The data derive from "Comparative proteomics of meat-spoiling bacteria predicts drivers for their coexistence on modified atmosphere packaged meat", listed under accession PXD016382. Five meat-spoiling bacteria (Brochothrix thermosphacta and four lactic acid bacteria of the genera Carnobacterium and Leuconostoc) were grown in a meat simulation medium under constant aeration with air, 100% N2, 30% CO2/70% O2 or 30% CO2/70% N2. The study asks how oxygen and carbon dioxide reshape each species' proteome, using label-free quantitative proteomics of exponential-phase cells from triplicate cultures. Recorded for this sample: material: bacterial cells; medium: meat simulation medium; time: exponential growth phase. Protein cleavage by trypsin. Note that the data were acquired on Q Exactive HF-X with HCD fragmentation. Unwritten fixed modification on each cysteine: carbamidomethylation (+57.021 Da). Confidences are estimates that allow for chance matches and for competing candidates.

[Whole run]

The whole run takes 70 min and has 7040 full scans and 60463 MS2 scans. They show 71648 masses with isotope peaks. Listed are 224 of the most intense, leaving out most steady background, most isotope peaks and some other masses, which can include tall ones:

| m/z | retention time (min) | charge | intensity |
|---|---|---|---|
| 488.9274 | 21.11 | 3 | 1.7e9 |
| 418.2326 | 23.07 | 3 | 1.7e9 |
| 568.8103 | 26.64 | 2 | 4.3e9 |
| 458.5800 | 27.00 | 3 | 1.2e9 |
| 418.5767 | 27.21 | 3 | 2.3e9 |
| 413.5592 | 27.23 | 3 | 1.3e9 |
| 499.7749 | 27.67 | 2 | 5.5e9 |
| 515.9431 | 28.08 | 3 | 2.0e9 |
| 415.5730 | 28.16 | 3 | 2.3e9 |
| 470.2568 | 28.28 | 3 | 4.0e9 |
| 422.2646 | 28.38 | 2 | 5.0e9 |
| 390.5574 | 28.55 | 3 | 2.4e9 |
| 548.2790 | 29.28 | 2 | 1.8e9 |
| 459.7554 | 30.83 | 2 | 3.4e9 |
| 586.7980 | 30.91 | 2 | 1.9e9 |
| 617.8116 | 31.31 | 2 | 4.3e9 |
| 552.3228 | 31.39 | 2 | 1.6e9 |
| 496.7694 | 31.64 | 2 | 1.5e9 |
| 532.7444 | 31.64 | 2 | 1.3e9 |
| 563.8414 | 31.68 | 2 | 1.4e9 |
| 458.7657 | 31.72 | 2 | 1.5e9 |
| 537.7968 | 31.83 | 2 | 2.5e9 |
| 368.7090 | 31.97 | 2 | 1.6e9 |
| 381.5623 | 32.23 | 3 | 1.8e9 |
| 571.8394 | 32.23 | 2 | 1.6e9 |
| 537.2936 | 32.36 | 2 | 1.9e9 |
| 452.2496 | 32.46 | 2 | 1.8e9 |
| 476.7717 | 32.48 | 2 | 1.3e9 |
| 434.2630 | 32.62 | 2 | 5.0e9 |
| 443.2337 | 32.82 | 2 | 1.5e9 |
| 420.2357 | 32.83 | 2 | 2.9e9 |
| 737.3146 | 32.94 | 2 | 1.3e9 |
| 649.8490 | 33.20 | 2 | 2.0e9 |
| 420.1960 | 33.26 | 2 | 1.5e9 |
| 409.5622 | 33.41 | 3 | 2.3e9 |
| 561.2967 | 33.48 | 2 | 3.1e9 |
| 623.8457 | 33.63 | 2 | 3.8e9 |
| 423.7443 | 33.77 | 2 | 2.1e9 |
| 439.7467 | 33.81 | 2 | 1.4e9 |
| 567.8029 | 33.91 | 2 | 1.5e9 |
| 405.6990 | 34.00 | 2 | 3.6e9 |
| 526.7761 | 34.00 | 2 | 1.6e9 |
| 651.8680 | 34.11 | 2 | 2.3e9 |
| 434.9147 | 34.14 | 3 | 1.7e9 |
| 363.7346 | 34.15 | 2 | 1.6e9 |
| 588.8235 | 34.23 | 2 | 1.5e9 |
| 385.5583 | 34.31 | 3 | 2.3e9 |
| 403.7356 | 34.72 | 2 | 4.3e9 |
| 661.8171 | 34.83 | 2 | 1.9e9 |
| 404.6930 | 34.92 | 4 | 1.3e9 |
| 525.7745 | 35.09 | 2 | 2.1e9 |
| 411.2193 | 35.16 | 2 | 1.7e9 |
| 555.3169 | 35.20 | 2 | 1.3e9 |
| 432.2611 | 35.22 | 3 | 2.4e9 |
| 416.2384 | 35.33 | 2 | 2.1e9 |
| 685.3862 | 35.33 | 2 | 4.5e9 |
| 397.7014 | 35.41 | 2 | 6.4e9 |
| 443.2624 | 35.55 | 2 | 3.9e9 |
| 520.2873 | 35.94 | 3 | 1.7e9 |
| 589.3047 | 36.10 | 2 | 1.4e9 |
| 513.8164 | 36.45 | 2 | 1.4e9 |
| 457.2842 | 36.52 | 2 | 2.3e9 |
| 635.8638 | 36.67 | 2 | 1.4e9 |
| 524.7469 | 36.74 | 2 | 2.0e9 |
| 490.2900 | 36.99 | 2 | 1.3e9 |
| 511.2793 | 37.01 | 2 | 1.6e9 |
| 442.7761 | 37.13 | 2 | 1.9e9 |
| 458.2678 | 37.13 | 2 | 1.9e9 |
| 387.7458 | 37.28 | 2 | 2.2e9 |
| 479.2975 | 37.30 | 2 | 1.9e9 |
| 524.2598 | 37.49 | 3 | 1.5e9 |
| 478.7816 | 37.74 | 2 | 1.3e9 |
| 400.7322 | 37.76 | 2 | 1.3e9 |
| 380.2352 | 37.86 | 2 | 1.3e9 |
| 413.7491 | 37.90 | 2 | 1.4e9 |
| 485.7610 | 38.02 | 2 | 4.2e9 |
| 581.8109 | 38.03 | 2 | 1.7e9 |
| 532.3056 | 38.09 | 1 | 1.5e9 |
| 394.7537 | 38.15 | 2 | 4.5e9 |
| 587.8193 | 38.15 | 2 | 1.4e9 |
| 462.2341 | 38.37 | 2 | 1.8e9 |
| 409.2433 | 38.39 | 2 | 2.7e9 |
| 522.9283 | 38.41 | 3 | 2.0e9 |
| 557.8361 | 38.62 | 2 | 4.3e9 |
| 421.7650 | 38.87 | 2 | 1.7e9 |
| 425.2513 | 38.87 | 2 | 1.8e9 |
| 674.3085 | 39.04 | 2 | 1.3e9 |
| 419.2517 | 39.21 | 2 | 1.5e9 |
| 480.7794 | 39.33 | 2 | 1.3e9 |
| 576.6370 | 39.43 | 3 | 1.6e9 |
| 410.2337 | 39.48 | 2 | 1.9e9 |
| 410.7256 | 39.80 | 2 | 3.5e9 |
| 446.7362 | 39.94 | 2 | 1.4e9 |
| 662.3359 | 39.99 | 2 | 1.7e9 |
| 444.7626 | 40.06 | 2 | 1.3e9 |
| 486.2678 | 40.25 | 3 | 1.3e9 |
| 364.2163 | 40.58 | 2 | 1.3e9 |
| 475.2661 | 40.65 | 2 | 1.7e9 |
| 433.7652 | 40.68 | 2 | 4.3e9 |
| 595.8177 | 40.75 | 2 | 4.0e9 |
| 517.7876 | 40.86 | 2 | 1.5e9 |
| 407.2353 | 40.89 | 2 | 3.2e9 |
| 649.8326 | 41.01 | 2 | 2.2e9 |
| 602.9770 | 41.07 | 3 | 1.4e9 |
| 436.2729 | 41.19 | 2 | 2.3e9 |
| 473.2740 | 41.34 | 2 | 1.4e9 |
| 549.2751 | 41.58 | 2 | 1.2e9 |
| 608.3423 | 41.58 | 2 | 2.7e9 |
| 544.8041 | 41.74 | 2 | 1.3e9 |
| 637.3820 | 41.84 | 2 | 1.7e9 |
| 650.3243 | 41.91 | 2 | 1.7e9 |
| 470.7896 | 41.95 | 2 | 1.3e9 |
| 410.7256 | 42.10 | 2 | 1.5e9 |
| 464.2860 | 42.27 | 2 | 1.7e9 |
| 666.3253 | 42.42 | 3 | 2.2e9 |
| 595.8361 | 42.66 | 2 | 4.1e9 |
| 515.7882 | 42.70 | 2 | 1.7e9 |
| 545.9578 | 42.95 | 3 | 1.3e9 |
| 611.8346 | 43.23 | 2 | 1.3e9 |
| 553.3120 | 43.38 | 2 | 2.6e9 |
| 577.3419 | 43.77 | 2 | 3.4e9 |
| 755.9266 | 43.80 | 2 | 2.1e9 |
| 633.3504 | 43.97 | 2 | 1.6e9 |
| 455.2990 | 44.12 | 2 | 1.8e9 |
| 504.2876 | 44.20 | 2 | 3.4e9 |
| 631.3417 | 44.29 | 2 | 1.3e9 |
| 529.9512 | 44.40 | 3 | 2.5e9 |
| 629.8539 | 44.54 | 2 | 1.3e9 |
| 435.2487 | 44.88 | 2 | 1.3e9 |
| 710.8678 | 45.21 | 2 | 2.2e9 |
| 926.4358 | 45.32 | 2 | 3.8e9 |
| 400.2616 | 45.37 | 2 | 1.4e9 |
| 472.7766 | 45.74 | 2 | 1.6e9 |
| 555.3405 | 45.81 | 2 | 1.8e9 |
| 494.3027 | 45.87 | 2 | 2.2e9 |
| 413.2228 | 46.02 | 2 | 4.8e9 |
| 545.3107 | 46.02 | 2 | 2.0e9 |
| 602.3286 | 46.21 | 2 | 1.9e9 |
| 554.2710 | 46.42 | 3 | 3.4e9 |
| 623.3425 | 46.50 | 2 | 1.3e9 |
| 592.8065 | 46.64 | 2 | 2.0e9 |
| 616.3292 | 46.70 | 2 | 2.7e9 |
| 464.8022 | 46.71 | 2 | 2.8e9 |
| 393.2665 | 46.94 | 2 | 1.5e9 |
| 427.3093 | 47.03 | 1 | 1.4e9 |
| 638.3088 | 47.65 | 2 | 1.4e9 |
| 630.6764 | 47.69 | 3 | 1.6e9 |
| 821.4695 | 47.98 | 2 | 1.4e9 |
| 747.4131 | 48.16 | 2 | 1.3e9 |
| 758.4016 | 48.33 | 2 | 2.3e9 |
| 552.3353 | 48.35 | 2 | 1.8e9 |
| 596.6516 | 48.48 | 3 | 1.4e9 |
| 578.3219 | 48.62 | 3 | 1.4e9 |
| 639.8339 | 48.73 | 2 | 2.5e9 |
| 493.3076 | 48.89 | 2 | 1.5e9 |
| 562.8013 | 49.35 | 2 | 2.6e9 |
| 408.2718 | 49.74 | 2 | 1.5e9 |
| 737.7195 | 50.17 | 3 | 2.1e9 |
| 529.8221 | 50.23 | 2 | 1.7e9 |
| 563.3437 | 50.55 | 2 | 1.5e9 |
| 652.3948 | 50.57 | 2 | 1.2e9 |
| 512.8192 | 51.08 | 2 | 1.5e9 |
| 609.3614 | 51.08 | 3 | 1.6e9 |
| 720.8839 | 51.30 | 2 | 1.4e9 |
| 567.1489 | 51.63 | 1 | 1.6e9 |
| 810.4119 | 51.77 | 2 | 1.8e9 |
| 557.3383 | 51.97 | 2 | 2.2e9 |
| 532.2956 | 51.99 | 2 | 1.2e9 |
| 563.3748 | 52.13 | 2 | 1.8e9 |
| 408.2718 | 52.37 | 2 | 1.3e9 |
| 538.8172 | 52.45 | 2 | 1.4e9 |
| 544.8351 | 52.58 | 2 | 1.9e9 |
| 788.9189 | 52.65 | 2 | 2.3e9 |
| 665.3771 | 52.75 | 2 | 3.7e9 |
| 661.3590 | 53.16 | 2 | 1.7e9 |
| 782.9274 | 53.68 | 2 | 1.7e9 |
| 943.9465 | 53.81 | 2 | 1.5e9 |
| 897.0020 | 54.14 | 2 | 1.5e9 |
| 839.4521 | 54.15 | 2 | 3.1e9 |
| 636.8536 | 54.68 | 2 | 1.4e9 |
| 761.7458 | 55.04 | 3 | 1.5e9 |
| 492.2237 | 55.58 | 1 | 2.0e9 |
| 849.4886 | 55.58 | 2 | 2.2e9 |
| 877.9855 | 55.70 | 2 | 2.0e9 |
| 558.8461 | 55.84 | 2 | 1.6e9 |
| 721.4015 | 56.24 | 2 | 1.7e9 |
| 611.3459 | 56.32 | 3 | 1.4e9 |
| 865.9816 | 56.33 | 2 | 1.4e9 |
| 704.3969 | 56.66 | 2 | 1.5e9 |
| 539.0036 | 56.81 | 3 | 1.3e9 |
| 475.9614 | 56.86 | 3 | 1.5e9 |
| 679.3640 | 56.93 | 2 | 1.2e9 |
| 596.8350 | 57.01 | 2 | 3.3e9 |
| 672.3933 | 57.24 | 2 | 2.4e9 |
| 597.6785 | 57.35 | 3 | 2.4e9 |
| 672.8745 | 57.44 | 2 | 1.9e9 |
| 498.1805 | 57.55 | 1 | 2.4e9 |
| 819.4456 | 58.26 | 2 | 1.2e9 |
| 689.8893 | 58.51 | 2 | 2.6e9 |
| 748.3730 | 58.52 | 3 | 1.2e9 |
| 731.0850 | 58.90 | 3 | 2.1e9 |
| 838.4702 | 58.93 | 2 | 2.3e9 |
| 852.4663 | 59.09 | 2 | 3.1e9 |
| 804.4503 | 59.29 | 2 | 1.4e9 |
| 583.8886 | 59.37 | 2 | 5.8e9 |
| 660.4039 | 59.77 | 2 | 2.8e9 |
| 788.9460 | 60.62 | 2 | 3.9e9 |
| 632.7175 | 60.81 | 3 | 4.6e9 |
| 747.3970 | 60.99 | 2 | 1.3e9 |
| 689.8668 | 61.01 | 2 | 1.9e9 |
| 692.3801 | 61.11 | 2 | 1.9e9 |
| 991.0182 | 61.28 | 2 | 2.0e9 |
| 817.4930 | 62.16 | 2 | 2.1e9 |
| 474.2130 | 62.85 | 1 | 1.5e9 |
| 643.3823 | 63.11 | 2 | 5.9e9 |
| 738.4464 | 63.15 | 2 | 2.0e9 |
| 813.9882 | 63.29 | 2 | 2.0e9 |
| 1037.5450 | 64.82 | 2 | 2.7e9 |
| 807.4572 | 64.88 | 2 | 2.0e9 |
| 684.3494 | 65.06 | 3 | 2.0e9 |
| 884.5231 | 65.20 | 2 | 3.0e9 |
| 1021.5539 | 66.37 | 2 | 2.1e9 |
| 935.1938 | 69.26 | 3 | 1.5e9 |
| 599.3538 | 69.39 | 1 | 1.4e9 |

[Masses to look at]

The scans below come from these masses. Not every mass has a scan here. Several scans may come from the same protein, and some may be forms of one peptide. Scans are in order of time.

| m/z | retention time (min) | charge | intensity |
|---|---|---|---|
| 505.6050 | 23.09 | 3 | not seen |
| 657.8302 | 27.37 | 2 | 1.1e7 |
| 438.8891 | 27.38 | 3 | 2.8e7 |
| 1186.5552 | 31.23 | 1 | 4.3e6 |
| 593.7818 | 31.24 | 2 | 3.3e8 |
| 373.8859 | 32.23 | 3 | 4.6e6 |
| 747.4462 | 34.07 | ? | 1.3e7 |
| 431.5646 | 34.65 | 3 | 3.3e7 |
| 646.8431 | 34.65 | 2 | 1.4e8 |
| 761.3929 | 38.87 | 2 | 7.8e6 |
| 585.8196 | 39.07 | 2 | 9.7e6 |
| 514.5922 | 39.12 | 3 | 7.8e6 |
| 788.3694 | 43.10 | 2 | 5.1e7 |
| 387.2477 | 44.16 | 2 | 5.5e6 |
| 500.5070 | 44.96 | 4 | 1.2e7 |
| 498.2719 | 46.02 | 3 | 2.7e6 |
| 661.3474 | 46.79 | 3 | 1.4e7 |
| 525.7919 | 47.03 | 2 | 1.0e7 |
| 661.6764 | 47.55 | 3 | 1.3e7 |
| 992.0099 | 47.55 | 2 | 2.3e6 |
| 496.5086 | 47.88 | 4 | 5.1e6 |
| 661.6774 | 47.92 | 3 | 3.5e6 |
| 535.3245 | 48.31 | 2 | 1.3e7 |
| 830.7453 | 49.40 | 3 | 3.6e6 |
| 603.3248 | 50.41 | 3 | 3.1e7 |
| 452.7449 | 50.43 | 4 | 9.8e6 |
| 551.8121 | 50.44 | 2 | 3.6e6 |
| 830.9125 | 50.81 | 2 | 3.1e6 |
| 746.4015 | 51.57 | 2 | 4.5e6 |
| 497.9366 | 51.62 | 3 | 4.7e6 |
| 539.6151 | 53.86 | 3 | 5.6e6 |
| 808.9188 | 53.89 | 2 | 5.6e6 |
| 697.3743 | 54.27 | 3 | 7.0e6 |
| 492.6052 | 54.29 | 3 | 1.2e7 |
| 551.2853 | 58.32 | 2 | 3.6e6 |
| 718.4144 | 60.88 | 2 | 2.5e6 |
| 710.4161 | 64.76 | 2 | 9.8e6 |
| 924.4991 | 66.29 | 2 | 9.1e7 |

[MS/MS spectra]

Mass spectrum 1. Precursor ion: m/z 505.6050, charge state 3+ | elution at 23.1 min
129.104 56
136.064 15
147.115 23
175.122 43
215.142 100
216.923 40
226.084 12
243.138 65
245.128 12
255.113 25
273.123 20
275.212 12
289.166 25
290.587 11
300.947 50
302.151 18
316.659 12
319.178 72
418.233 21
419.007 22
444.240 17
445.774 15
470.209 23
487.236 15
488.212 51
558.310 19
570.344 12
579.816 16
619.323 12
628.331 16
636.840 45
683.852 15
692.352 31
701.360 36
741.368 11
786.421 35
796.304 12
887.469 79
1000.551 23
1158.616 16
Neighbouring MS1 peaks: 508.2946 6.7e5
What each peak is: y1 = 147.115, y2 = 275.212, y5 = 570.344, y7 = 786.421, y8 = 887.469, y8++ = 444.240, y9 = 1000.551, y11 = 1158.616, y11++ = 579.816, y12++ = 636.840, y13++ = 701.360, b2 = 243.138, b6 = 628.331, y1-H2O = 129.104, y13-H2O++ = 692.352, a2 = 215.142, NGT-H2O internal = 255.113, NGT internal = 273.123
ID: IENGTITSETGHKK (99%)
From: ABC transporter ATP-binding protein (BTBSAS_10224, A0A1D2KCC4)

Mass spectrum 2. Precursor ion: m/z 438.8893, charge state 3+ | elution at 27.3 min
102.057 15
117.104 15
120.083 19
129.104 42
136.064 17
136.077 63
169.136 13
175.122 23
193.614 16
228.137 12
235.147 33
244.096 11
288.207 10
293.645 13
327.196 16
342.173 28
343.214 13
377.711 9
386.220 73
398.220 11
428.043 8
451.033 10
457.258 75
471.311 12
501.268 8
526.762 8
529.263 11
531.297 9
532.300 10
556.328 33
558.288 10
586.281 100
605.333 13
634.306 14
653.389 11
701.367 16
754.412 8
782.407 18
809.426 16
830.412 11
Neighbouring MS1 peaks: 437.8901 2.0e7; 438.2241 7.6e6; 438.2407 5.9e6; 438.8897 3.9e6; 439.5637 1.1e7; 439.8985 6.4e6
What each peak is: y6 = 605.333, y8 = 809.426, y10++ = 526.762, y5-NH3 = 501.268, a2 = 235.147, imm(F) = 120.083, imm(Y) = 136.077
ID: YVNEGFSGGEKK (90%)
From: Fe-S cluster assembly ATPase SufC (sufC, A0A291KH10)

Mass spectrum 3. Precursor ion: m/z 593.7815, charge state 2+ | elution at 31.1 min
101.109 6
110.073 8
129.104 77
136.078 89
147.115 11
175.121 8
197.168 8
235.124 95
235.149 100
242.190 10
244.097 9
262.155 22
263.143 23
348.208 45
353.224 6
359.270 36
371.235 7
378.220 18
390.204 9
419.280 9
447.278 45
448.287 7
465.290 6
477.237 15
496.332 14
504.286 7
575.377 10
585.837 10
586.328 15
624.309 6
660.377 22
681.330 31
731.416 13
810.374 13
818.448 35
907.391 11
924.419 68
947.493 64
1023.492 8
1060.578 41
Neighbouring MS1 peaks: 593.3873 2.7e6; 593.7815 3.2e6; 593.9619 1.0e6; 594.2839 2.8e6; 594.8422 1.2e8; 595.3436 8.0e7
What each peak is: y1 = 147.115, y4 = 390.204, y5 = 477.237, y6 = 624.309, y7 = 681.330, y8 = 810.374, y9 = 924.419, y10 = 1023.492, b2 = 263.143, y1-H2O = 129.104, y9-NH3 = 907.391, a2 = 235.149, GGE internal = 244.097, imm(K) = 101.109, imm(Y) = 136.078
ID: YVNEGFSGGEK (99%)
From: Fe-S cluster assembly ATPase SufC (sufC, A0A291KH10)

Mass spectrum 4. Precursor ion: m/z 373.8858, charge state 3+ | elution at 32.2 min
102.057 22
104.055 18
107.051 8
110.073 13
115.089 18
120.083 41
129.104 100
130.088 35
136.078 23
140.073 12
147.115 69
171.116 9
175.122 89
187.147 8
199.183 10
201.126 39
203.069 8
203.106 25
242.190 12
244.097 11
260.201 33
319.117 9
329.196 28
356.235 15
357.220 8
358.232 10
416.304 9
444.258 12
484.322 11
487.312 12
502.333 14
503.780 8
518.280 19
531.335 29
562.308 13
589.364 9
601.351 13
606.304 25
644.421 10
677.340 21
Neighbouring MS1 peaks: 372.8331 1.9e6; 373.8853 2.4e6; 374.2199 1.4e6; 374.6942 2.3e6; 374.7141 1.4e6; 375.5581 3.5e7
What each peak is: y1 = 147.115, y2 = 260.201, y3++ = 187.147, y4 = 502.333, y5 = 589.364, y9++ = 503.780, b2 = 242.190, y1-H2O = 129.104, y1-NH3 = 130.088, y4-H2O = 484.322, imm(E) = 102.057
ID: LKSDSSELLK (50%); else LKSDSSEILK (50%)
Leucine and isoleucine cannot be told apart here.
From: LacI family transcriptional regulator (CNY62_08270, A0A1D2K5J4)

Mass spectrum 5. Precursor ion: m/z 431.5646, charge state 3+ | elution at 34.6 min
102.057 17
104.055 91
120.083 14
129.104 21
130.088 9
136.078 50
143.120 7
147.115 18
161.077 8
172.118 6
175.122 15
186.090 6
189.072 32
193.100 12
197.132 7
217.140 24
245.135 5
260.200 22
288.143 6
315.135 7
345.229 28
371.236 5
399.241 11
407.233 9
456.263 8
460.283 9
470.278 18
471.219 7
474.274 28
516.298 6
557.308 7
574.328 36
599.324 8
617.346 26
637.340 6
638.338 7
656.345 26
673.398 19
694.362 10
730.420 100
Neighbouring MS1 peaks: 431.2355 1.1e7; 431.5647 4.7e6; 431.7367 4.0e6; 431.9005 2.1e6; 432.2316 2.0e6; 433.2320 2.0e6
What each peak is: y1 = 175.122, y3 = 345.229, y4 = 474.274, y5 = 637.340, y6 = 694.362, b3 = 399.241, b4 = 470.278, b5 = 599.324, b6 = 656.345, y4-H2O = 456.263, b6-H2O = 638.338, imm(E) = 102.057, imm(Y) = 136.078
ID: RLEAEGYEGIR (99%)
From: Fe-S cluster assembly ATPase SufC (sufC, A0A291KH10)

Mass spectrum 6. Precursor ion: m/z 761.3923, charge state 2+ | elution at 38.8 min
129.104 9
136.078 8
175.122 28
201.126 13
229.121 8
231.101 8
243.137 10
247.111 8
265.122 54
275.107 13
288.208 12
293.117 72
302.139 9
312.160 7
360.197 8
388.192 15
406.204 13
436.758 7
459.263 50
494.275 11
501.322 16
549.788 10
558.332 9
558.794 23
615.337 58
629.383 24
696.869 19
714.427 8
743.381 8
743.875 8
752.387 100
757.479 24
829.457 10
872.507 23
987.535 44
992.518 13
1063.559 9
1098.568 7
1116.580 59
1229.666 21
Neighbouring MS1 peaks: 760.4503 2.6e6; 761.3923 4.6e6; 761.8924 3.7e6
What each peak is: y4 = 459.263, y5 = 558.332, y7 = 714.427, y8 = 829.457, y9 = 992.518, y10 = 1063.559, y13++ = 696.869, b2 = 229.121, y1-H2O = 129.104, b3-H2O = 312.160, a2 = 201.126, prec-H2O++ = 752.387, imm(Y) = 136.078
ID: EVTEAYDGVVPQSK (90%)
From: Adenine DNA glycosylase (mutY, A0A2X0S7G7)

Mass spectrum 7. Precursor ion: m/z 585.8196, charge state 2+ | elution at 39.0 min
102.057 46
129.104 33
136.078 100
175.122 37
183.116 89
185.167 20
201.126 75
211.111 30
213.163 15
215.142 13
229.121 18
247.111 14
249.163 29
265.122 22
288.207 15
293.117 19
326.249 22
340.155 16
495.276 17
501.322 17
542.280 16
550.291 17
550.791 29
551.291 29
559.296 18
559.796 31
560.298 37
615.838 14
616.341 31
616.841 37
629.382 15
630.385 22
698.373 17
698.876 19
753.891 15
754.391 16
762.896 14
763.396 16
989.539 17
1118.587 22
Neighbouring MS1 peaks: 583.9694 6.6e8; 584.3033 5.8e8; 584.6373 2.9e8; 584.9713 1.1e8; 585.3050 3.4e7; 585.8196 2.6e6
What each peak is: b2 = 213.163, y5-NH3 = 550.291, a2 = 185.167, imm(Y) = 136.078
ID: VINNYGYLSK (60%)
From: LacI family transcriptional regulator (CNY62_08270, A0A1D2K5J4), if the peptide is right

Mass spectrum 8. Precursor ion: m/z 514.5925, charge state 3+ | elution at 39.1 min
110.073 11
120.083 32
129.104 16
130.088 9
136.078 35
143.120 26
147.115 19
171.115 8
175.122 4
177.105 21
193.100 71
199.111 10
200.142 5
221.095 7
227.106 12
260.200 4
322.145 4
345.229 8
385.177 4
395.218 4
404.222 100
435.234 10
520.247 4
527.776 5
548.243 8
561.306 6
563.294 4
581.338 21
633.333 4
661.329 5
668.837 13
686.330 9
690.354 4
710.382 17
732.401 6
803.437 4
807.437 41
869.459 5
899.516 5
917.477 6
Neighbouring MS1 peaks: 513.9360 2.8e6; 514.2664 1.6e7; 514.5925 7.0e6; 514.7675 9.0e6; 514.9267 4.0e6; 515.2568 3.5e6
What each peak is: y1 = 175.122, y3 = 345.229, y5 = 561.306, y6 = 690.354, y7 = 803.437, y8 = 917.477, y9++ = 527.776, y10++ = 563.294, y12++ = 686.330, b2 = 171.115, a2 = 143.120, imm(H) = 110.073
ID: AVMDAHNLETN(deam)GIR (95%)
From: LacI family transcriptional regulator (CNY62_08270, A0A1D2K5J4)

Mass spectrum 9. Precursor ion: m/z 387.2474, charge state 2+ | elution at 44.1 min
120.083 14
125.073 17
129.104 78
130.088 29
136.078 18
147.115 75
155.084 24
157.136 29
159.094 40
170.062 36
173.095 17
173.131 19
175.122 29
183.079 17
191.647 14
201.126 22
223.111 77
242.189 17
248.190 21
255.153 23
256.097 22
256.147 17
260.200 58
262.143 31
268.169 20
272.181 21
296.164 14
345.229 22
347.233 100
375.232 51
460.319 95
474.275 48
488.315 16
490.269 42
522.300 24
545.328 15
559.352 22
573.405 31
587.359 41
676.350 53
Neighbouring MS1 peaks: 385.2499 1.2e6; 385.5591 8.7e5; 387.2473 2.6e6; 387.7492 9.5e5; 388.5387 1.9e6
What each peak is: y1 = 147.115, y2 = 260.200, y3 = 347.233, y4 = 460.319, y5 = 573.405, y1-H2O = 129.104, y1-NH3 = 130.088, y2-H2O = 242.189, b2-H2O = 183.079, b3-H2O = 296.164, a2 = 173.095
ID: EAILSLK (95%)
From: Adenine DNA glycosylase (mutY, A0A2X0S7G7)

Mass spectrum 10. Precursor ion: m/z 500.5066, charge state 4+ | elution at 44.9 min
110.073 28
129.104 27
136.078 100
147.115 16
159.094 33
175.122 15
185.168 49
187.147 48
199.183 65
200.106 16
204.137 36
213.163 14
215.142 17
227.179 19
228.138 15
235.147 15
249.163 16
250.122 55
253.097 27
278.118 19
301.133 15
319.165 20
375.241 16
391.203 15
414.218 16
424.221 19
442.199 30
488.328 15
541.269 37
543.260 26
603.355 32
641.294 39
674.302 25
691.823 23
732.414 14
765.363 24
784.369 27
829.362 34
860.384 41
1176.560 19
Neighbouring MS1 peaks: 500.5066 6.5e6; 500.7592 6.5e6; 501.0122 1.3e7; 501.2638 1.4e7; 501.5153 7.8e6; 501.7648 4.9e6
What each peak is: y1 = 147.115, y2 = 204.137, y3 = 319.165, y11++ = 641.294, y12++ = 691.823, b2 = 227.179, y1-H2O = 129.104, a2 = 199.183, LNY internal = 391.203, imm(H) = 110.073, imm(Y) = 136.078
ID: LLNYITPDHVHVM(ox)MN(deam)GK (55%); else LLNYITPDHVHVMM(ox)N(deam)GK (30%)
The doubt is over which residue is modified.
From: Fe-S cluster assembly ATPase SufC (sufC, A0A291KH10)

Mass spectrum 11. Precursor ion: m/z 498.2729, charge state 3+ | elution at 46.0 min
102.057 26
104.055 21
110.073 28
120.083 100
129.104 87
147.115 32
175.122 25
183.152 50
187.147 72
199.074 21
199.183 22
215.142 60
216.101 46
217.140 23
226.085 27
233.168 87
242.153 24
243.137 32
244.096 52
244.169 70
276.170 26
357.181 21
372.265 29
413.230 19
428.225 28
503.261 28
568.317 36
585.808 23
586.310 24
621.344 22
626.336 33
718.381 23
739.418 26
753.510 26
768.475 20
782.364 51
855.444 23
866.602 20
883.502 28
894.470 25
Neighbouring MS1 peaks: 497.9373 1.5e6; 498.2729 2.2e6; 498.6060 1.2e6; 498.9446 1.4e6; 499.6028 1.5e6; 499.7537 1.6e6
What each peak is: y1 = 147.115, y2 = 244.169, y3 = 372.265, y7 = 894.470, y9++ = 568.317, b2 = 244.096, b3 = 357.181, y1-H2O = 129.104, y8-NH3++ = 503.261, b2-H2O = 226.085, a2 = 216.101, imm(E) = 102.057, imm(M) = 104.055
ID: NEILQM(ox)MMIKPK via the M+1 peak (40%); else NEILQMM(ox)MIKPK via the M+1 peak (30%); else NEILQMMM(ox)IKPK via the M+1 peak (30%)
The doubt is over which residue is modified.
From: Fe-S cluster assembly ATPase SufC (sufC, A0A291KH10)

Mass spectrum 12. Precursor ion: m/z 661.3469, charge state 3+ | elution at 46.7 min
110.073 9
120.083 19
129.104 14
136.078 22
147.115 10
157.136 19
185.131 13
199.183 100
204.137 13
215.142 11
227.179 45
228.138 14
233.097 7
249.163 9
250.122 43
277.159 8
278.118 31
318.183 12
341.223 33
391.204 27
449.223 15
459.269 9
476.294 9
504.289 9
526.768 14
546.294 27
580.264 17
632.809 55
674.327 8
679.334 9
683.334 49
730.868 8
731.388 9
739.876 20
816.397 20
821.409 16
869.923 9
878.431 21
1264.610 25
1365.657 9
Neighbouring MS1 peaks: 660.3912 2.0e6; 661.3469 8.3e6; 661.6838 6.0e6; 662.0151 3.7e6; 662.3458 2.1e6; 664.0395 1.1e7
What each peak is: y1 = 147.115, y2 = 204.137, y3 = 318.183, y4 = 449.223, y5 = 580.264, y6 = 679.334, y7 = 816.397, y9++ = 526.768, y11 = 1264.610, y11++ = 632.809, y12 = 1365.657, y12++ = 683.334, y13++ = 739.876, y14++ = 821.409, y15++ = 878.431, b2 = 227.179, b3 = 341.223, b4 = 504.289, y1-H2O = 129.104, y12-H2O++ = 674.327, y13-H2O++ = 730.868, y15-NH3++ = 869.923, a2 = 199.183, a4 = 476.294, IT internal = 215.142, LN internal = 228.138, YI-CO internal = 249.163, NY-CO internal = 250.122, YI internal = 277.159, NY internal = 278.118, LNY internal = 391.204, imm(H) = 110.073, imm(Y) = 136.078
ID: LLNYITPDHVHVMMNGK (99%)
From: Fe-S cluster assembly ATPase SufC (sufC, A0A291KH10)

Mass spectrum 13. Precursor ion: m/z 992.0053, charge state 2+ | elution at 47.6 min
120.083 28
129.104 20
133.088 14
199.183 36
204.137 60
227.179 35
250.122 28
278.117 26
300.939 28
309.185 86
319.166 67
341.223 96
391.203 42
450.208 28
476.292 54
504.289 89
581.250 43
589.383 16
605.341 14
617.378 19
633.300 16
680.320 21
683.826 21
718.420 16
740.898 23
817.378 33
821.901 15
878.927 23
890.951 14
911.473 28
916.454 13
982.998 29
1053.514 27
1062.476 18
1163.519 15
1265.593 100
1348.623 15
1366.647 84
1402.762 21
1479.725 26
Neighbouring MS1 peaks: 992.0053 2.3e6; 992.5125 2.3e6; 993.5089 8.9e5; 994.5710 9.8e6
Against scan 12, the neutral mass is about 0.98 Da heavier. Recurring here: that scan's b2, b3, b4 and y2. Shifted by that mass: scan 12's y3 to 319.166, y4 to 450.208, y5 to 581.250, y6 to 680.320, y7 to 817.378.
What each peak is: y2 = 204.137, y3 = 319.166, y4 = 450.208, y5 = 581.250, y6 = 680.320, y7 = 817.378, y8 = 916.454, y9 = 1053.514, y11 = 1265.593, y11++ = 633.300, y12 = 1366.647, y12++ = 683.826, y13 = 1479.725, y14++ = 821.901, y15++ = 878.927, b2 = 227.179, b3 = 341.223, b4 = 504.289, b5 = 617.378, b6 = 718.420, b12 = 1402.762, y1-H2O = 129.104, y12-H2O = 1348.623, a2 = 199.183, a4 = 476.292, a5 = 589.383, prec-H2O++ = 982.998, NY-CO internal = 250.122, NY internal = 278.117, LNY internal = 391.203
ID: LLNYITPDHVHVMMN(deam)GK (99%)
From: Fe-S cluster assembly ATPase SufC (sufC, A0A291KH10)

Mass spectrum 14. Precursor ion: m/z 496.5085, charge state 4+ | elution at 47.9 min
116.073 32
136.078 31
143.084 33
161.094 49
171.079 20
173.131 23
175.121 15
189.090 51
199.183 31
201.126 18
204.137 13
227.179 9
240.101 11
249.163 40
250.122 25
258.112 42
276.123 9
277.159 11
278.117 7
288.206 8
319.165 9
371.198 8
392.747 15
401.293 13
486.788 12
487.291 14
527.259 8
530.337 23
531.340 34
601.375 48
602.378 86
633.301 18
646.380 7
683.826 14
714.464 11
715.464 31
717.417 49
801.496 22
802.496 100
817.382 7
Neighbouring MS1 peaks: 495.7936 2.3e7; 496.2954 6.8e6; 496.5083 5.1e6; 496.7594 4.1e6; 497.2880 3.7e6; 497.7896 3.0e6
The same neutral mass as scan 13, in a different charge state and at about the same time. Recurring here: scan 13's b2, y2, y3, y7, y11++ and y12++.
What each peak is: y2 = 204.137, y3 = 319.165, y7 = 817.382, y9++ = 527.259, y11++ = 633.301, y12++ = 683.826, b2 = 227.179, a2 = 199.183, imm(Y) = 136.078
ID: LLNYITPDHVHVMMN(deam)GK (85%)
From: Fe-S cluster assembly ATPase SufC (sufC, A0A291KH10)

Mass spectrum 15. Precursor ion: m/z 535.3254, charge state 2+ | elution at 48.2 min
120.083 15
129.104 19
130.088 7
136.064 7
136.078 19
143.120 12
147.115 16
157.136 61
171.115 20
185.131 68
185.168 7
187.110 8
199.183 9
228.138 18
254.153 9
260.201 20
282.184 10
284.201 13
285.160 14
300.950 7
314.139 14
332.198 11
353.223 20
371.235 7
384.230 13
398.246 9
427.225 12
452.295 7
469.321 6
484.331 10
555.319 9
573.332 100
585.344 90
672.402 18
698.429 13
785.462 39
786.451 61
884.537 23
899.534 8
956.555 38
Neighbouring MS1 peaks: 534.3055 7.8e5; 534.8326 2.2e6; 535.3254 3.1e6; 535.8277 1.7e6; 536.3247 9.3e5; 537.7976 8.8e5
What each peak is: y1 = 147.115, y2 = 260.201, y5 = 573.332, y6 = 672.402, y7 = 786.451, y8 = 899.534, y9 = 956.555, b2 = 171.115, b3 = 284.201, b4 = 398.246, y1-H2O = 129.104, y1-NH3 = 130.088, y5-H2O = 555.319, a2 = 143.120, GIN internal = 285.160, PTD internal = 314.139, GINV internal = 384.230, PTDL internal = 427.225
ID: IGINVPTDLK (99%)
From: LacI family transcriptional regulator (CNY62_08270, A0A1D2K5J4)
Another precursor seems to contribute: ALVSLPGVGQK, charge 2, m/z 534.83; its peaks: b2 = 185.131, y3 = 332.198, b4 = 371.235, y6 = 585.344, y7 = 698.429, y8 = 785.462, y9 = 884.537

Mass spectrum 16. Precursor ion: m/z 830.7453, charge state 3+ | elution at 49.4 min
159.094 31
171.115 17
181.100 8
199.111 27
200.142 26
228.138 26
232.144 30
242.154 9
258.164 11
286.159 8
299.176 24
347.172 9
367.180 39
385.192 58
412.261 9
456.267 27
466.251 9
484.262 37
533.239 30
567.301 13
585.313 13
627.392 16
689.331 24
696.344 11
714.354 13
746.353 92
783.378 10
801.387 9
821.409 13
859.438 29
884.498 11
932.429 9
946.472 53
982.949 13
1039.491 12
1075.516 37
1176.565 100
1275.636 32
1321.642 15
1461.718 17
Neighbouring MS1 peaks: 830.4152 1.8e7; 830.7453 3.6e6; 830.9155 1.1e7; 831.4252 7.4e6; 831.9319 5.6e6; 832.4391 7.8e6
What each peak is: y17++ = 932.429, y18++ = 982.949, y19++ = 1039.491, b2 = 228.138, b3 = 299.176, b4 = 412.261, a2 = 200.142
ID: NIAIITGANDTASPSDYRFDGYK via the M+1 peak (60%)
From: LacI family transcriptional regulator (CNY62_08270, A0A1D2K5J4), if the peptide is right

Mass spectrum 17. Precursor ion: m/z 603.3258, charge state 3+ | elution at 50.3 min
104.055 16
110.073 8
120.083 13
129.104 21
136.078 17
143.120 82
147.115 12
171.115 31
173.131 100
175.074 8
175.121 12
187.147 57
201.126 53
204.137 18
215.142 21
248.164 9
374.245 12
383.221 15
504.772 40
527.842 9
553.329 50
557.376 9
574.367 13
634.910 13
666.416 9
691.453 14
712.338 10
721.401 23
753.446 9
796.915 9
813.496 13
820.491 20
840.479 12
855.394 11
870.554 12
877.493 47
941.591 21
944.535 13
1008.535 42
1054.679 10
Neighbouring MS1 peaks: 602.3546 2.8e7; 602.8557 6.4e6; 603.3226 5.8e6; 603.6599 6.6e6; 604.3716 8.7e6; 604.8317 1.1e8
What each peak is: y1 = 175.121, y3 = 383.221, y5 = 553.329, y6 = 666.416, y7 = 753.446, y8 = 840.479, b2 = 175.074, b8 = 855.394, imm(H) = 110.073
ID: SSVDSHELLSSLGLAHR (90%)
From: ABC transporter ATP-binding protein (BTBSAS_10224, A0A1D2KCC4)
Another precursor seems to contribute: AVEELTLIAGQKPVITK, charge 3, m/z 604.04; its peaks: y1 = 147.115, b2 = 171.115, y2 = 248.164, y5 = 557.376, y8 = 870.554, y9 = 941.591, y10 = 1054.679

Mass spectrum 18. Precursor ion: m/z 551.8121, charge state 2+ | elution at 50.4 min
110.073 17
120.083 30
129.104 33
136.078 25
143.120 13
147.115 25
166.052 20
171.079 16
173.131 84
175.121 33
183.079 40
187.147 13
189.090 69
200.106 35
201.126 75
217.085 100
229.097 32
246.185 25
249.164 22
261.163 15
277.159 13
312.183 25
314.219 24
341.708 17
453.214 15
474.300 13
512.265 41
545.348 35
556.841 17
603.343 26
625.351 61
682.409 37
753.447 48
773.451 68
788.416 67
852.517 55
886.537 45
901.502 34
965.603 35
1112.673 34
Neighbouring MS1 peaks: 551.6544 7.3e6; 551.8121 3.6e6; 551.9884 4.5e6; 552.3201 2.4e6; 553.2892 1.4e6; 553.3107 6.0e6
What each peak is: y1 = 147.115, y2 = 246.185, y4 = 474.300, y5 = 603.343, y7 = 773.451, y8 = 886.537, b2 = 217.085, y1-H2O = 129.104, a2 = 189.090
ID: SELGIELDVK (99%)
From: Fe-S cluster assembly ATPase SufC (sufC, A0A291KH10)
Another precursor seems to contribute: AQGGNIFIVAHGVTIR, charge 3, m/z 551.65; its peaks: y1 = 175.121, b2 = 200.106, y5 = 545.348, y6 = 682.409, y7 = 753.447, y8 = 852.517, y9 = 965.603, y10 = 1112.673

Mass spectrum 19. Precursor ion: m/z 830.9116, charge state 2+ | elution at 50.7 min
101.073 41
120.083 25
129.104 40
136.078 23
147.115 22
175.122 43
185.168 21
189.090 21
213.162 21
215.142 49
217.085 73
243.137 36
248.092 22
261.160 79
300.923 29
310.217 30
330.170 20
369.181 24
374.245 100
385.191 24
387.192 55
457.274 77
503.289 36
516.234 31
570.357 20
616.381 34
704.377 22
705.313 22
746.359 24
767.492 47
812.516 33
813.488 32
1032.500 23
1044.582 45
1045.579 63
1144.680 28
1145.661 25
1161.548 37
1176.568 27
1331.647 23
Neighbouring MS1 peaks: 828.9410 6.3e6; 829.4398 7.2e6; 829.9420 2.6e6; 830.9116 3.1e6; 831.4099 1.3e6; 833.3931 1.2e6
Compared with scan 18, this peptide measures about 558.20 Da heavier. Shared peaks include that scan's b2. Shifted by that mass: scan 18's y1 to 705.313 (y6 here), y4 to 1032.500 (y9 here), y5 to 1161.548 (y10 here), y7 to 1331.647 (y12 here).
What each peak is: y2 = 248.092, y6 = 705.313, y9 = 1032.500, y10 = 1161.548, y12 = 1331.647, b2 = 217.085, b3 = 330.170, b4 = 387.192, b4-H2O = 369.181, a2 = 189.090
ID: SELGIELDVKEEAND (99%)
From: Fe-S cluster assembly ATPase SufC (sufC, A0A291KH10)

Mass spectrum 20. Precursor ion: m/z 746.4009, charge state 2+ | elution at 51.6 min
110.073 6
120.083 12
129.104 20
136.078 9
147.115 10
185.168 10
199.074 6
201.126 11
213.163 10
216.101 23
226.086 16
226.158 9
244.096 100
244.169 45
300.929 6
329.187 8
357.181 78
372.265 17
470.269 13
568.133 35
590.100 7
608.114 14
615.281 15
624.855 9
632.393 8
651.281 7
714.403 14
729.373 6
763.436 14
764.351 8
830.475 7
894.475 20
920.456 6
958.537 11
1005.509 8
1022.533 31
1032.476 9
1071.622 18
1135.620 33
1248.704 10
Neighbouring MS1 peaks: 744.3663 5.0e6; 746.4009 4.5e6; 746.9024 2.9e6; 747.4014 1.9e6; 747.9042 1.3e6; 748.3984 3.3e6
What each peak is: y1 = 147.115, y2 = 244.169, y3 = 372.265, y5 = 632.393, y6 = 763.436, y7 = 894.475, y8 = 1022.533, y9 = 1135.620, y10 = 1248.704, y10++ = 624.855, b2 = 244.096, b3 = 357.181, b4 = 470.269, b6 = 729.373, y1-H2O = 129.104, y2-H2O = 226.158, y7-CH4SO = 830.475, y8-CH4SO = 958.537, y8-NH3 = 1005.509, y9-CH4SO = 1071.622, b2-H2O = 226.086, a2 = 216.101, a3 = 329.187, prec-CH4SO++ = 714.403
ID: NEILQMMM(ox)IKPK (90%); else NEILQMM(ox)MIKPK (5%)
The doubt is over which residue is modified.
From: Fe-S cluster assembly ATPase SufC (sufC, A0A291KH10)

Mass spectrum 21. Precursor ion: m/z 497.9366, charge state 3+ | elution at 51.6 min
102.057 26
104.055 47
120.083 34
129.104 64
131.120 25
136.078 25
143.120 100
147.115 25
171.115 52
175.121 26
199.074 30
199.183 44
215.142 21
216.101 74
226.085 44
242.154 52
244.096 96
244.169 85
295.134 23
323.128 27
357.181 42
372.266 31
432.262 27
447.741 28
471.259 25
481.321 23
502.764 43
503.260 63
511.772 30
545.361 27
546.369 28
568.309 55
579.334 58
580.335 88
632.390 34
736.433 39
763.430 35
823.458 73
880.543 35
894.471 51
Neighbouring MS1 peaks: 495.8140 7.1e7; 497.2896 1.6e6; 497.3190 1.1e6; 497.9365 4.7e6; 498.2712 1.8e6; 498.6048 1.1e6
The same neutral mass as scan 20, in a different charge state and at about the same time. Recurring here: that scan's b2, b3, y1, y2, y3, y5, y6 and y7.
What each peak is: y1 = 147.115, y2 = 244.169, y3 = 372.266, y5 = 632.390, y6 = 763.430, y7 = 894.471, y7++ = 447.741, y8++ = 511.772, y9++ = 568.309, b2 = 244.096, b3 = 357.181, y1-H2O = 129.104, y8-NH3++ = 503.260, b2-H2O = 226.085, a2 = 216.101, imm(E) = 102.057, imm(M) = 104.055
ID: NEILQMMM(ox)IKPK (95%)
From: Fe-S cluster assembly ATPase SufC (sufC, A0A291KH10)

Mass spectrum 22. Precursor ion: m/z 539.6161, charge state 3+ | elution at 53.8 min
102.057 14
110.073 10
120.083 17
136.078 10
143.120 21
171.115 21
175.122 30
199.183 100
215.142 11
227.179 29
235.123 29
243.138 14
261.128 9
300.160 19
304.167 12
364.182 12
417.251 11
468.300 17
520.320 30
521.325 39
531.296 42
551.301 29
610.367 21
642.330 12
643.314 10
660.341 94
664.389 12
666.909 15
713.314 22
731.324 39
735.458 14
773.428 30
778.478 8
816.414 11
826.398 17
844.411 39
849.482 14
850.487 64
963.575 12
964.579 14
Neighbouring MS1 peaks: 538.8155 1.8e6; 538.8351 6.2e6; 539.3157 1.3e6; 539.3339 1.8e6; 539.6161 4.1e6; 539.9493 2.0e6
What each peak is: y1 = 175.122, y2 = 304.167, y3 = 417.251, y4 = 531.296, y5 = 660.341, y6 = 773.428, b2 = 235.123, b6 = 731.324, b7 = 844.411, y5-H2O = 642.330, y5-NH3 = 643.314, b3-H2O = 364.182, b6-H2O = 713.314, b7-H2O = 826.398, a7 = 816.414, LI-CO internal = 199.183, EL-CO internal = 215.142, LI internal = 227.179, EL internal = 243.138, GEL internal = 300.160, imm(E) = 102.057, imm(H) = 110.073, imm(F) = 120.083, imm(Y) = 136.078
ID: HPFYGELIENLER (99%)
From: LacI family transcriptional regulator (CNY62_08270, A0A1D2K5J4)

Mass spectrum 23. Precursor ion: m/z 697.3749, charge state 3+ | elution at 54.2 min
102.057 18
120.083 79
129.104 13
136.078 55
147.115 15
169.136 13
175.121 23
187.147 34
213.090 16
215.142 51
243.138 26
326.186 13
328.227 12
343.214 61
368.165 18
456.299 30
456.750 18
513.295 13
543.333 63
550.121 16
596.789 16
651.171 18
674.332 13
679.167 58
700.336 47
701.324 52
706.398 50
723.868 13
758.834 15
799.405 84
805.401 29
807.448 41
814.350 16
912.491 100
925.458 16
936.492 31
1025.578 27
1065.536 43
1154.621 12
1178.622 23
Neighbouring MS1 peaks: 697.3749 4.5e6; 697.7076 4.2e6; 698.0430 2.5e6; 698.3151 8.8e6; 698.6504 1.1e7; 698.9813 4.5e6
What each peak is: y1 = 175.121, y3 = 343.214, y4 = 456.299, y5 = 543.333, y6 = 706.398, y7 = 807.448, y8 = 936.492, y9 = 1065.536, y10 = 1178.622, b6 = 700.336, b7 = 799.405, b8 = 912.491, b8++ = 456.750, b9 = 1025.578, b9++ = 513.295, b10 = 1154.621, y3-NH3 = 326.186, IE-CO internal = 215.142, IE internal = 243.138, imm(E) = 102.057, imm(Y) = 136.078
ID: RIEDADVILEETYSLPAR (99%)
From: LacI family transcriptional regulator (CNY62_08270, A0A1D2K5J4)

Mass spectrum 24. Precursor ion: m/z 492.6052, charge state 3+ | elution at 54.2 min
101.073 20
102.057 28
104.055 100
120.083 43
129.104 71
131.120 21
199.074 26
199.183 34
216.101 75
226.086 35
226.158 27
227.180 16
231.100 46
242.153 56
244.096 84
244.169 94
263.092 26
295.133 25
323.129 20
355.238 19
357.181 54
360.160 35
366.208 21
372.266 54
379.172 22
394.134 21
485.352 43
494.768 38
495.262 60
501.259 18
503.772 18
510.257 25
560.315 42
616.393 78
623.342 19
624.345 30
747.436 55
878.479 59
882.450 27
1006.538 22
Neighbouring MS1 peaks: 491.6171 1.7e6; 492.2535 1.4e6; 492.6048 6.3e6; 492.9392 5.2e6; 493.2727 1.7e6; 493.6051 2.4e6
Compared with scan 20, the neutral mass is about 15.99 Da lighter. The peaks in common include scan 20's b2, b3, y2 and y3. Moved by the same mass: scan 20's y5 to 616.393, y6 to 747.436, y7 to 878.479, y8 to 1006.538.
What each peak is: y2 = 244.169, y3 = 372.266, y4 = 485.352, y5 = 616.393, y6 = 747.436, y7 = 878.479, y8 = 1006.538, y8++ = 503.772, y9++ = 560.315, b2 = 244.096, b3 = 357.181, y1-H2O = 129.104, y2-H2O = 226.158, y3-NH3 = 355.238, y8-NH3++ = 495.262, b2-H2O = 226.086, a2 = 216.101, IL-CO internal = 199.183, IL internal = 227.180, LQ internal = 242.153, MM internal = 263.092, MMM internal = 394.134, imm(Q) = 101.073, imm(E) = 102.057, imm(M) = 104.055
ID: NEILQMMMIKPK (99%)
From: Fe-S cluster assembly ATPase SufC (sufC, A0A291KH10)

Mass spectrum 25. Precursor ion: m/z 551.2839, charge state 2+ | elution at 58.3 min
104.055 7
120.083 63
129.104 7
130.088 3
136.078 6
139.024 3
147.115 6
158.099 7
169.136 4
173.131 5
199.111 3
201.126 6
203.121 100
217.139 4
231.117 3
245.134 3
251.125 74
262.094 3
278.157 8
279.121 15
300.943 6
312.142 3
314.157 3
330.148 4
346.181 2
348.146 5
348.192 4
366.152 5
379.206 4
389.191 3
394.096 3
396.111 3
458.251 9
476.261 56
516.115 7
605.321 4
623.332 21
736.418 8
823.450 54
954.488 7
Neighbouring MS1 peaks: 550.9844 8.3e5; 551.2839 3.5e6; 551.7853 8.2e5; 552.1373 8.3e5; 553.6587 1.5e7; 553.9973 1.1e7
What each peak is: y1 = 147.115, y2 = 278.157, y3 = 379.206, y4 = 476.261, y5 = 623.332, y6 = 736.418, y7 = 823.450, y8 = 954.488, b2 = 279.121, b3 = 366.152, y1-H2O = 129.104, y1-NH3 = 130.088, y4-H2O = 458.251, y5-H2O = 605.321, b3-H2O = 348.146, a2 = 251.125, SL-CO internal = 173.131, PT internal = 199.111, SL internal = 201.126, FP internal = 245.134, FPT internal = 346.181, imm(M) = 104.055, imm(F) = 120.083
ID: FMSLFPTMK (99%)
From: Adenine DNA glycosylase (mutY, A0A2X0S7G7)

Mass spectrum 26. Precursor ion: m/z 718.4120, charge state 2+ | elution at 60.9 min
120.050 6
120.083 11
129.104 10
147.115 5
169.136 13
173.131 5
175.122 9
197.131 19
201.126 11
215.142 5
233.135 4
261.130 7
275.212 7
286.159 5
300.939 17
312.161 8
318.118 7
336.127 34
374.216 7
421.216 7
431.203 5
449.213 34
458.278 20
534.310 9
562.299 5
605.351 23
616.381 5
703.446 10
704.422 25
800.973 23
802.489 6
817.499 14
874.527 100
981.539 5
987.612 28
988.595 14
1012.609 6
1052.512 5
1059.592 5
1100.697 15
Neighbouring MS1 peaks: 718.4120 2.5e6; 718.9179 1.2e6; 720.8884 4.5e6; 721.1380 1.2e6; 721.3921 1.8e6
What each peak is: y1 = 175.122, y4 = 458.278, y5 = 605.351, y6 = 704.422, y7 = 817.499, y8 = 874.527, y9 = 987.612, y10 = 1100.697, b3 = 336.127, b4 = 449.213, b5 = 562.299, b3-H2O = 318.118, b4-H2O = 431.203, a4 = 421.216, M(ox)L-CO internal = 233.135, M(ox)L internal = 261.130, M(ox)LI internal = 374.216, imm(F) = 120.083
ID: STM(ox)LIGLVFPSVR (99%)
From: LacI family transcriptional regulator (CNY62_08270, A0A1D2K5J4)

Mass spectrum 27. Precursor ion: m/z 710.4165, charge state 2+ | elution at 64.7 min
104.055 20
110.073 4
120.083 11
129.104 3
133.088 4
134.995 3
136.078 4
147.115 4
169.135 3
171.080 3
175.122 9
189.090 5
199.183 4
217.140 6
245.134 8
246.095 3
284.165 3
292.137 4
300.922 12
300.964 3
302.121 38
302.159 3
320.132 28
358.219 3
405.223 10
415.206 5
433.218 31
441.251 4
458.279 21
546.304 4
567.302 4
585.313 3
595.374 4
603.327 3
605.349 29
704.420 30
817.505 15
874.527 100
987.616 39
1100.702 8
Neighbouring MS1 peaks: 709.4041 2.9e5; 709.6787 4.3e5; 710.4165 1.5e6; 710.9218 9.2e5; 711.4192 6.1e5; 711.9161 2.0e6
Against scan 26, the neutral mass is about 15.99 Da lighter. Shared peaks include scan 26's y1, y4, y5, y6, y7, y8, y9 and y10. Moved by the same mass: that scan's b3 to 320.132, b4 to 433.218, b5 to 546.304.
What each peak is: y1 = 175.122, y4 = 458.279, y5 = 605.349, y6 = 704.420, y7 = 817.505, y8 = 874.527, y9 = 987.616, y10 = 1100.702, b2 = 189.090, b3 = 320.132, b4 = 433.218, b5 = 546.304, b6 = 603.327, y4-NH3 = 441.251, b2-H2O = 171.080, b3-H2O = 302.121, b4-H2O = 415.206, b6-H2O = 585.313, a3 = 292.137, a4 = 405.223, ML-CO internal = 217.140, ML internal = 245.134, PSV internal = 284.165, MLI internal = 358.219, imm(M) = 104.055, imm(F) = 120.083
ID: STMLIGLVFPSVR (99%)
From: LacI family transcriptional regulator (CNY62_08270, A0A1D2K5J4)

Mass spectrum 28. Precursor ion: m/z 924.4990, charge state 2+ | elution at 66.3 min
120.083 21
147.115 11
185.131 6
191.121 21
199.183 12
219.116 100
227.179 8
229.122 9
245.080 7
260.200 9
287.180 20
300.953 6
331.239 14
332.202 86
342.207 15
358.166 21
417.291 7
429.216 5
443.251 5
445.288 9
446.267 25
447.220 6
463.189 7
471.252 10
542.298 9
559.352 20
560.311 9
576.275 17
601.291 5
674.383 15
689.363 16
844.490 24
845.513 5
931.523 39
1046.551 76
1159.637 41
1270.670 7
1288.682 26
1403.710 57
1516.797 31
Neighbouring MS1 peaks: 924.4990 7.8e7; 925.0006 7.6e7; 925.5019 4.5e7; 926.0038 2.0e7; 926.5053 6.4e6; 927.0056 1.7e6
What each peak is: y1 = 147.115, y2 = 260.200, y3 = 331.239, y4 = 446.267, y5 = 559.352, y6 = 674.383, y8 = 844.490, y9 = 931.523, y10 = 1046.551, y11 = 1159.637, y12 = 1288.682, y13 = 1403.710, y14 = 1516.797, b2 = 219.116, b3 = 332.202, b4 = 445.288, b5 = 560.311, b6 = 689.363, y12-H2O = 1270.670, a2 = 191.121, a4 = 417.291, AI internal = 185.131, IL-CO internal = 199.183, IL internal = 227.179, LD internal = 229.122, DE internal = 245.080, ILD internal = 342.207, LDE internal = 358.166, ILDE internal = 471.252, imm(F) = 120.083
ID: FAILDEIDSGLDIDALK (99%)
From: Fe-S cluster assembly ATPase SufC (sufC, A0A291KH10)

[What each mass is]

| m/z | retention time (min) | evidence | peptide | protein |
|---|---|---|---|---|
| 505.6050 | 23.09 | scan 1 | IENGTITSETGHKK | ABC transporter ATP-binding protein (A0A1D2KCC4) |
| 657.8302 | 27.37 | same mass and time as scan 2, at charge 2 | YVNEGFSGGEKK | sufC |
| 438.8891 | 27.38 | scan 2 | YVNEGFSGGEKK | sufC |
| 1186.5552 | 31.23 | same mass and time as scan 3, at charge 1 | YVNEGFSGGEK | sufC |
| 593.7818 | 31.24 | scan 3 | YVNEGFSGGEK | sufC |
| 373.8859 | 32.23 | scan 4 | LKSDSSELLK (I or L uncertain) | LacI family transcriptional regulator (A0A1D2K5J4) |
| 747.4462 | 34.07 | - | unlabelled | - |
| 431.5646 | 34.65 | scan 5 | RLEAEGYEGIR | sufC |
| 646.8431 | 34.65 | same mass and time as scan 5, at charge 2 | RLEAEGYEGIR | sufC |
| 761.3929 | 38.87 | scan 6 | EVTEAYDGVVPQSK | mutY |
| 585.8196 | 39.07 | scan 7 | VINNYGYLSK (uncertain) | LacI family transcriptional regulator (A0A1D2K5J4), if the peptide is right |
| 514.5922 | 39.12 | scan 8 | AVMDAHNLETN(deam)GIR | LacI family transcriptional regulator (A0A1D2K5J4) |
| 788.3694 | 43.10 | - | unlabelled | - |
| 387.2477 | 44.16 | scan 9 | EAILSLK | mutY |
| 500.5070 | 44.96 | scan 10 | LLNYITPDHVHVM(ox)MN(deam)GK (site uncertain) | sufC |
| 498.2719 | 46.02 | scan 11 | NEILQM(ox)MMIKPK via the M+1 peak (site uncertain) | sufC |
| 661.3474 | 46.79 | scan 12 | LLNYITPDHVHVMMNGK | sufC |
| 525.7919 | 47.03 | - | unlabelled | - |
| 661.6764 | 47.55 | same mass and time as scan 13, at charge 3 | LLNYITPDHVHVMMN(deam)GK | sufC |
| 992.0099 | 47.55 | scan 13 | LLNYITPDHVHVMMN(deam)GK | sufC |
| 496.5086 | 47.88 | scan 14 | LLNYITPDHVHVMMN(deam)GK | sufC |
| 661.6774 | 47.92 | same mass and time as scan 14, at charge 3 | LLNYITPDHVHVMMN(deam)GK | sufC |
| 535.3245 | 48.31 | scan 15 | IGINVPTDLK | LacI family transcriptional regulator (A0A1D2K5J4) |
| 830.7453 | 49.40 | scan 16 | NIAIITGANDTASPSDYRFDGYK via the M+1 peak (uncertain) | LacI family transcriptional regulator (A0A1D2K5J4), if the peptide is right |
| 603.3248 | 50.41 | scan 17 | SSVDSHELLSSLGLAHR | ABC transporter ATP-binding protein (A0A1D2KCC4) |
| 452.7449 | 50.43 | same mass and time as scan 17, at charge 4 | SSVDSHELLSSLGLAHR | ABC transporter ATP-binding protein (A0A1D2KCC4) |
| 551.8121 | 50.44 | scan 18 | SELGIELDVK | sufC |
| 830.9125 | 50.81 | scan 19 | SELGIELDVKEEAND | sufC |
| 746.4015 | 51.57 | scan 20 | NEILQMMM(ox)IKPK (site uncertain) | sufC |
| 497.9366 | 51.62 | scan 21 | NEILQMMM(ox)IKPK | sufC |
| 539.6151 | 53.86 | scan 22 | HPFYGELIENLER | LacI family transcriptional regulator (A0A1D2K5J4) |
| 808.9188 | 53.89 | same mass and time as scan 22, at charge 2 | HPFYGELIENLER | LacI family transcriptional regulator (A0A1D2K5J4) |
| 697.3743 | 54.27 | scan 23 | RIEDADVILEETYSLPAR | LacI family transcriptional regulator (A0A1D2K5J4) |
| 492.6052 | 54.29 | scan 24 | NEILQMMMIKPK | sufC |
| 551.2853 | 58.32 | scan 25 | FMSLFPTMK | mutY |
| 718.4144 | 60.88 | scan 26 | STM(ox)LIGLVFPSVR | LacI family transcriptional regulator (A0A1D2K5J4) |
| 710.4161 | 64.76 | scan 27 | STMLIGLVFPSVR | LacI family transcriptional regulator (A0A1D2K5J4) |
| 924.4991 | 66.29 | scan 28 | FAILDEIDSGLDIDALK | sufC |

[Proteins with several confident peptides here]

- Scans 1 and 17: 2 peptides of ABC transporter ATP-binding protein (BTBSAS_10224, A0A1D2KCC4). These scans cover residues 118-134 and 214-227 of its 230 residues.
- Scans 2, 3, 5, 10, 11, 12, 13, 14, 18, 19, 20, 21, 24 and 28: 8 peptides of Fe-S cluster assembly ATPase SufC (sufC, A0A291KH10). These scans cover residues 143-154, 156-184, 209-225 and 237-262 of its 262 residues.
- Scans 4, 8, 15, 22, 23, 26 and 27: 6 peptides of LacI family transcriptional regulator (CNY62_08270, A0A1D2K5J4). These scans cover residues 59-84, 198-221, 255-264 and 302-319 of its 326 residues. Scans 7 and 16 may belong here too.
- Scans 6, 9 and 25: 3 peptides of Adenine DNA glycosylase (mutY, A0A2X0S7G7). These scans cover residues 61-69 and 101-121 of its 360 residues.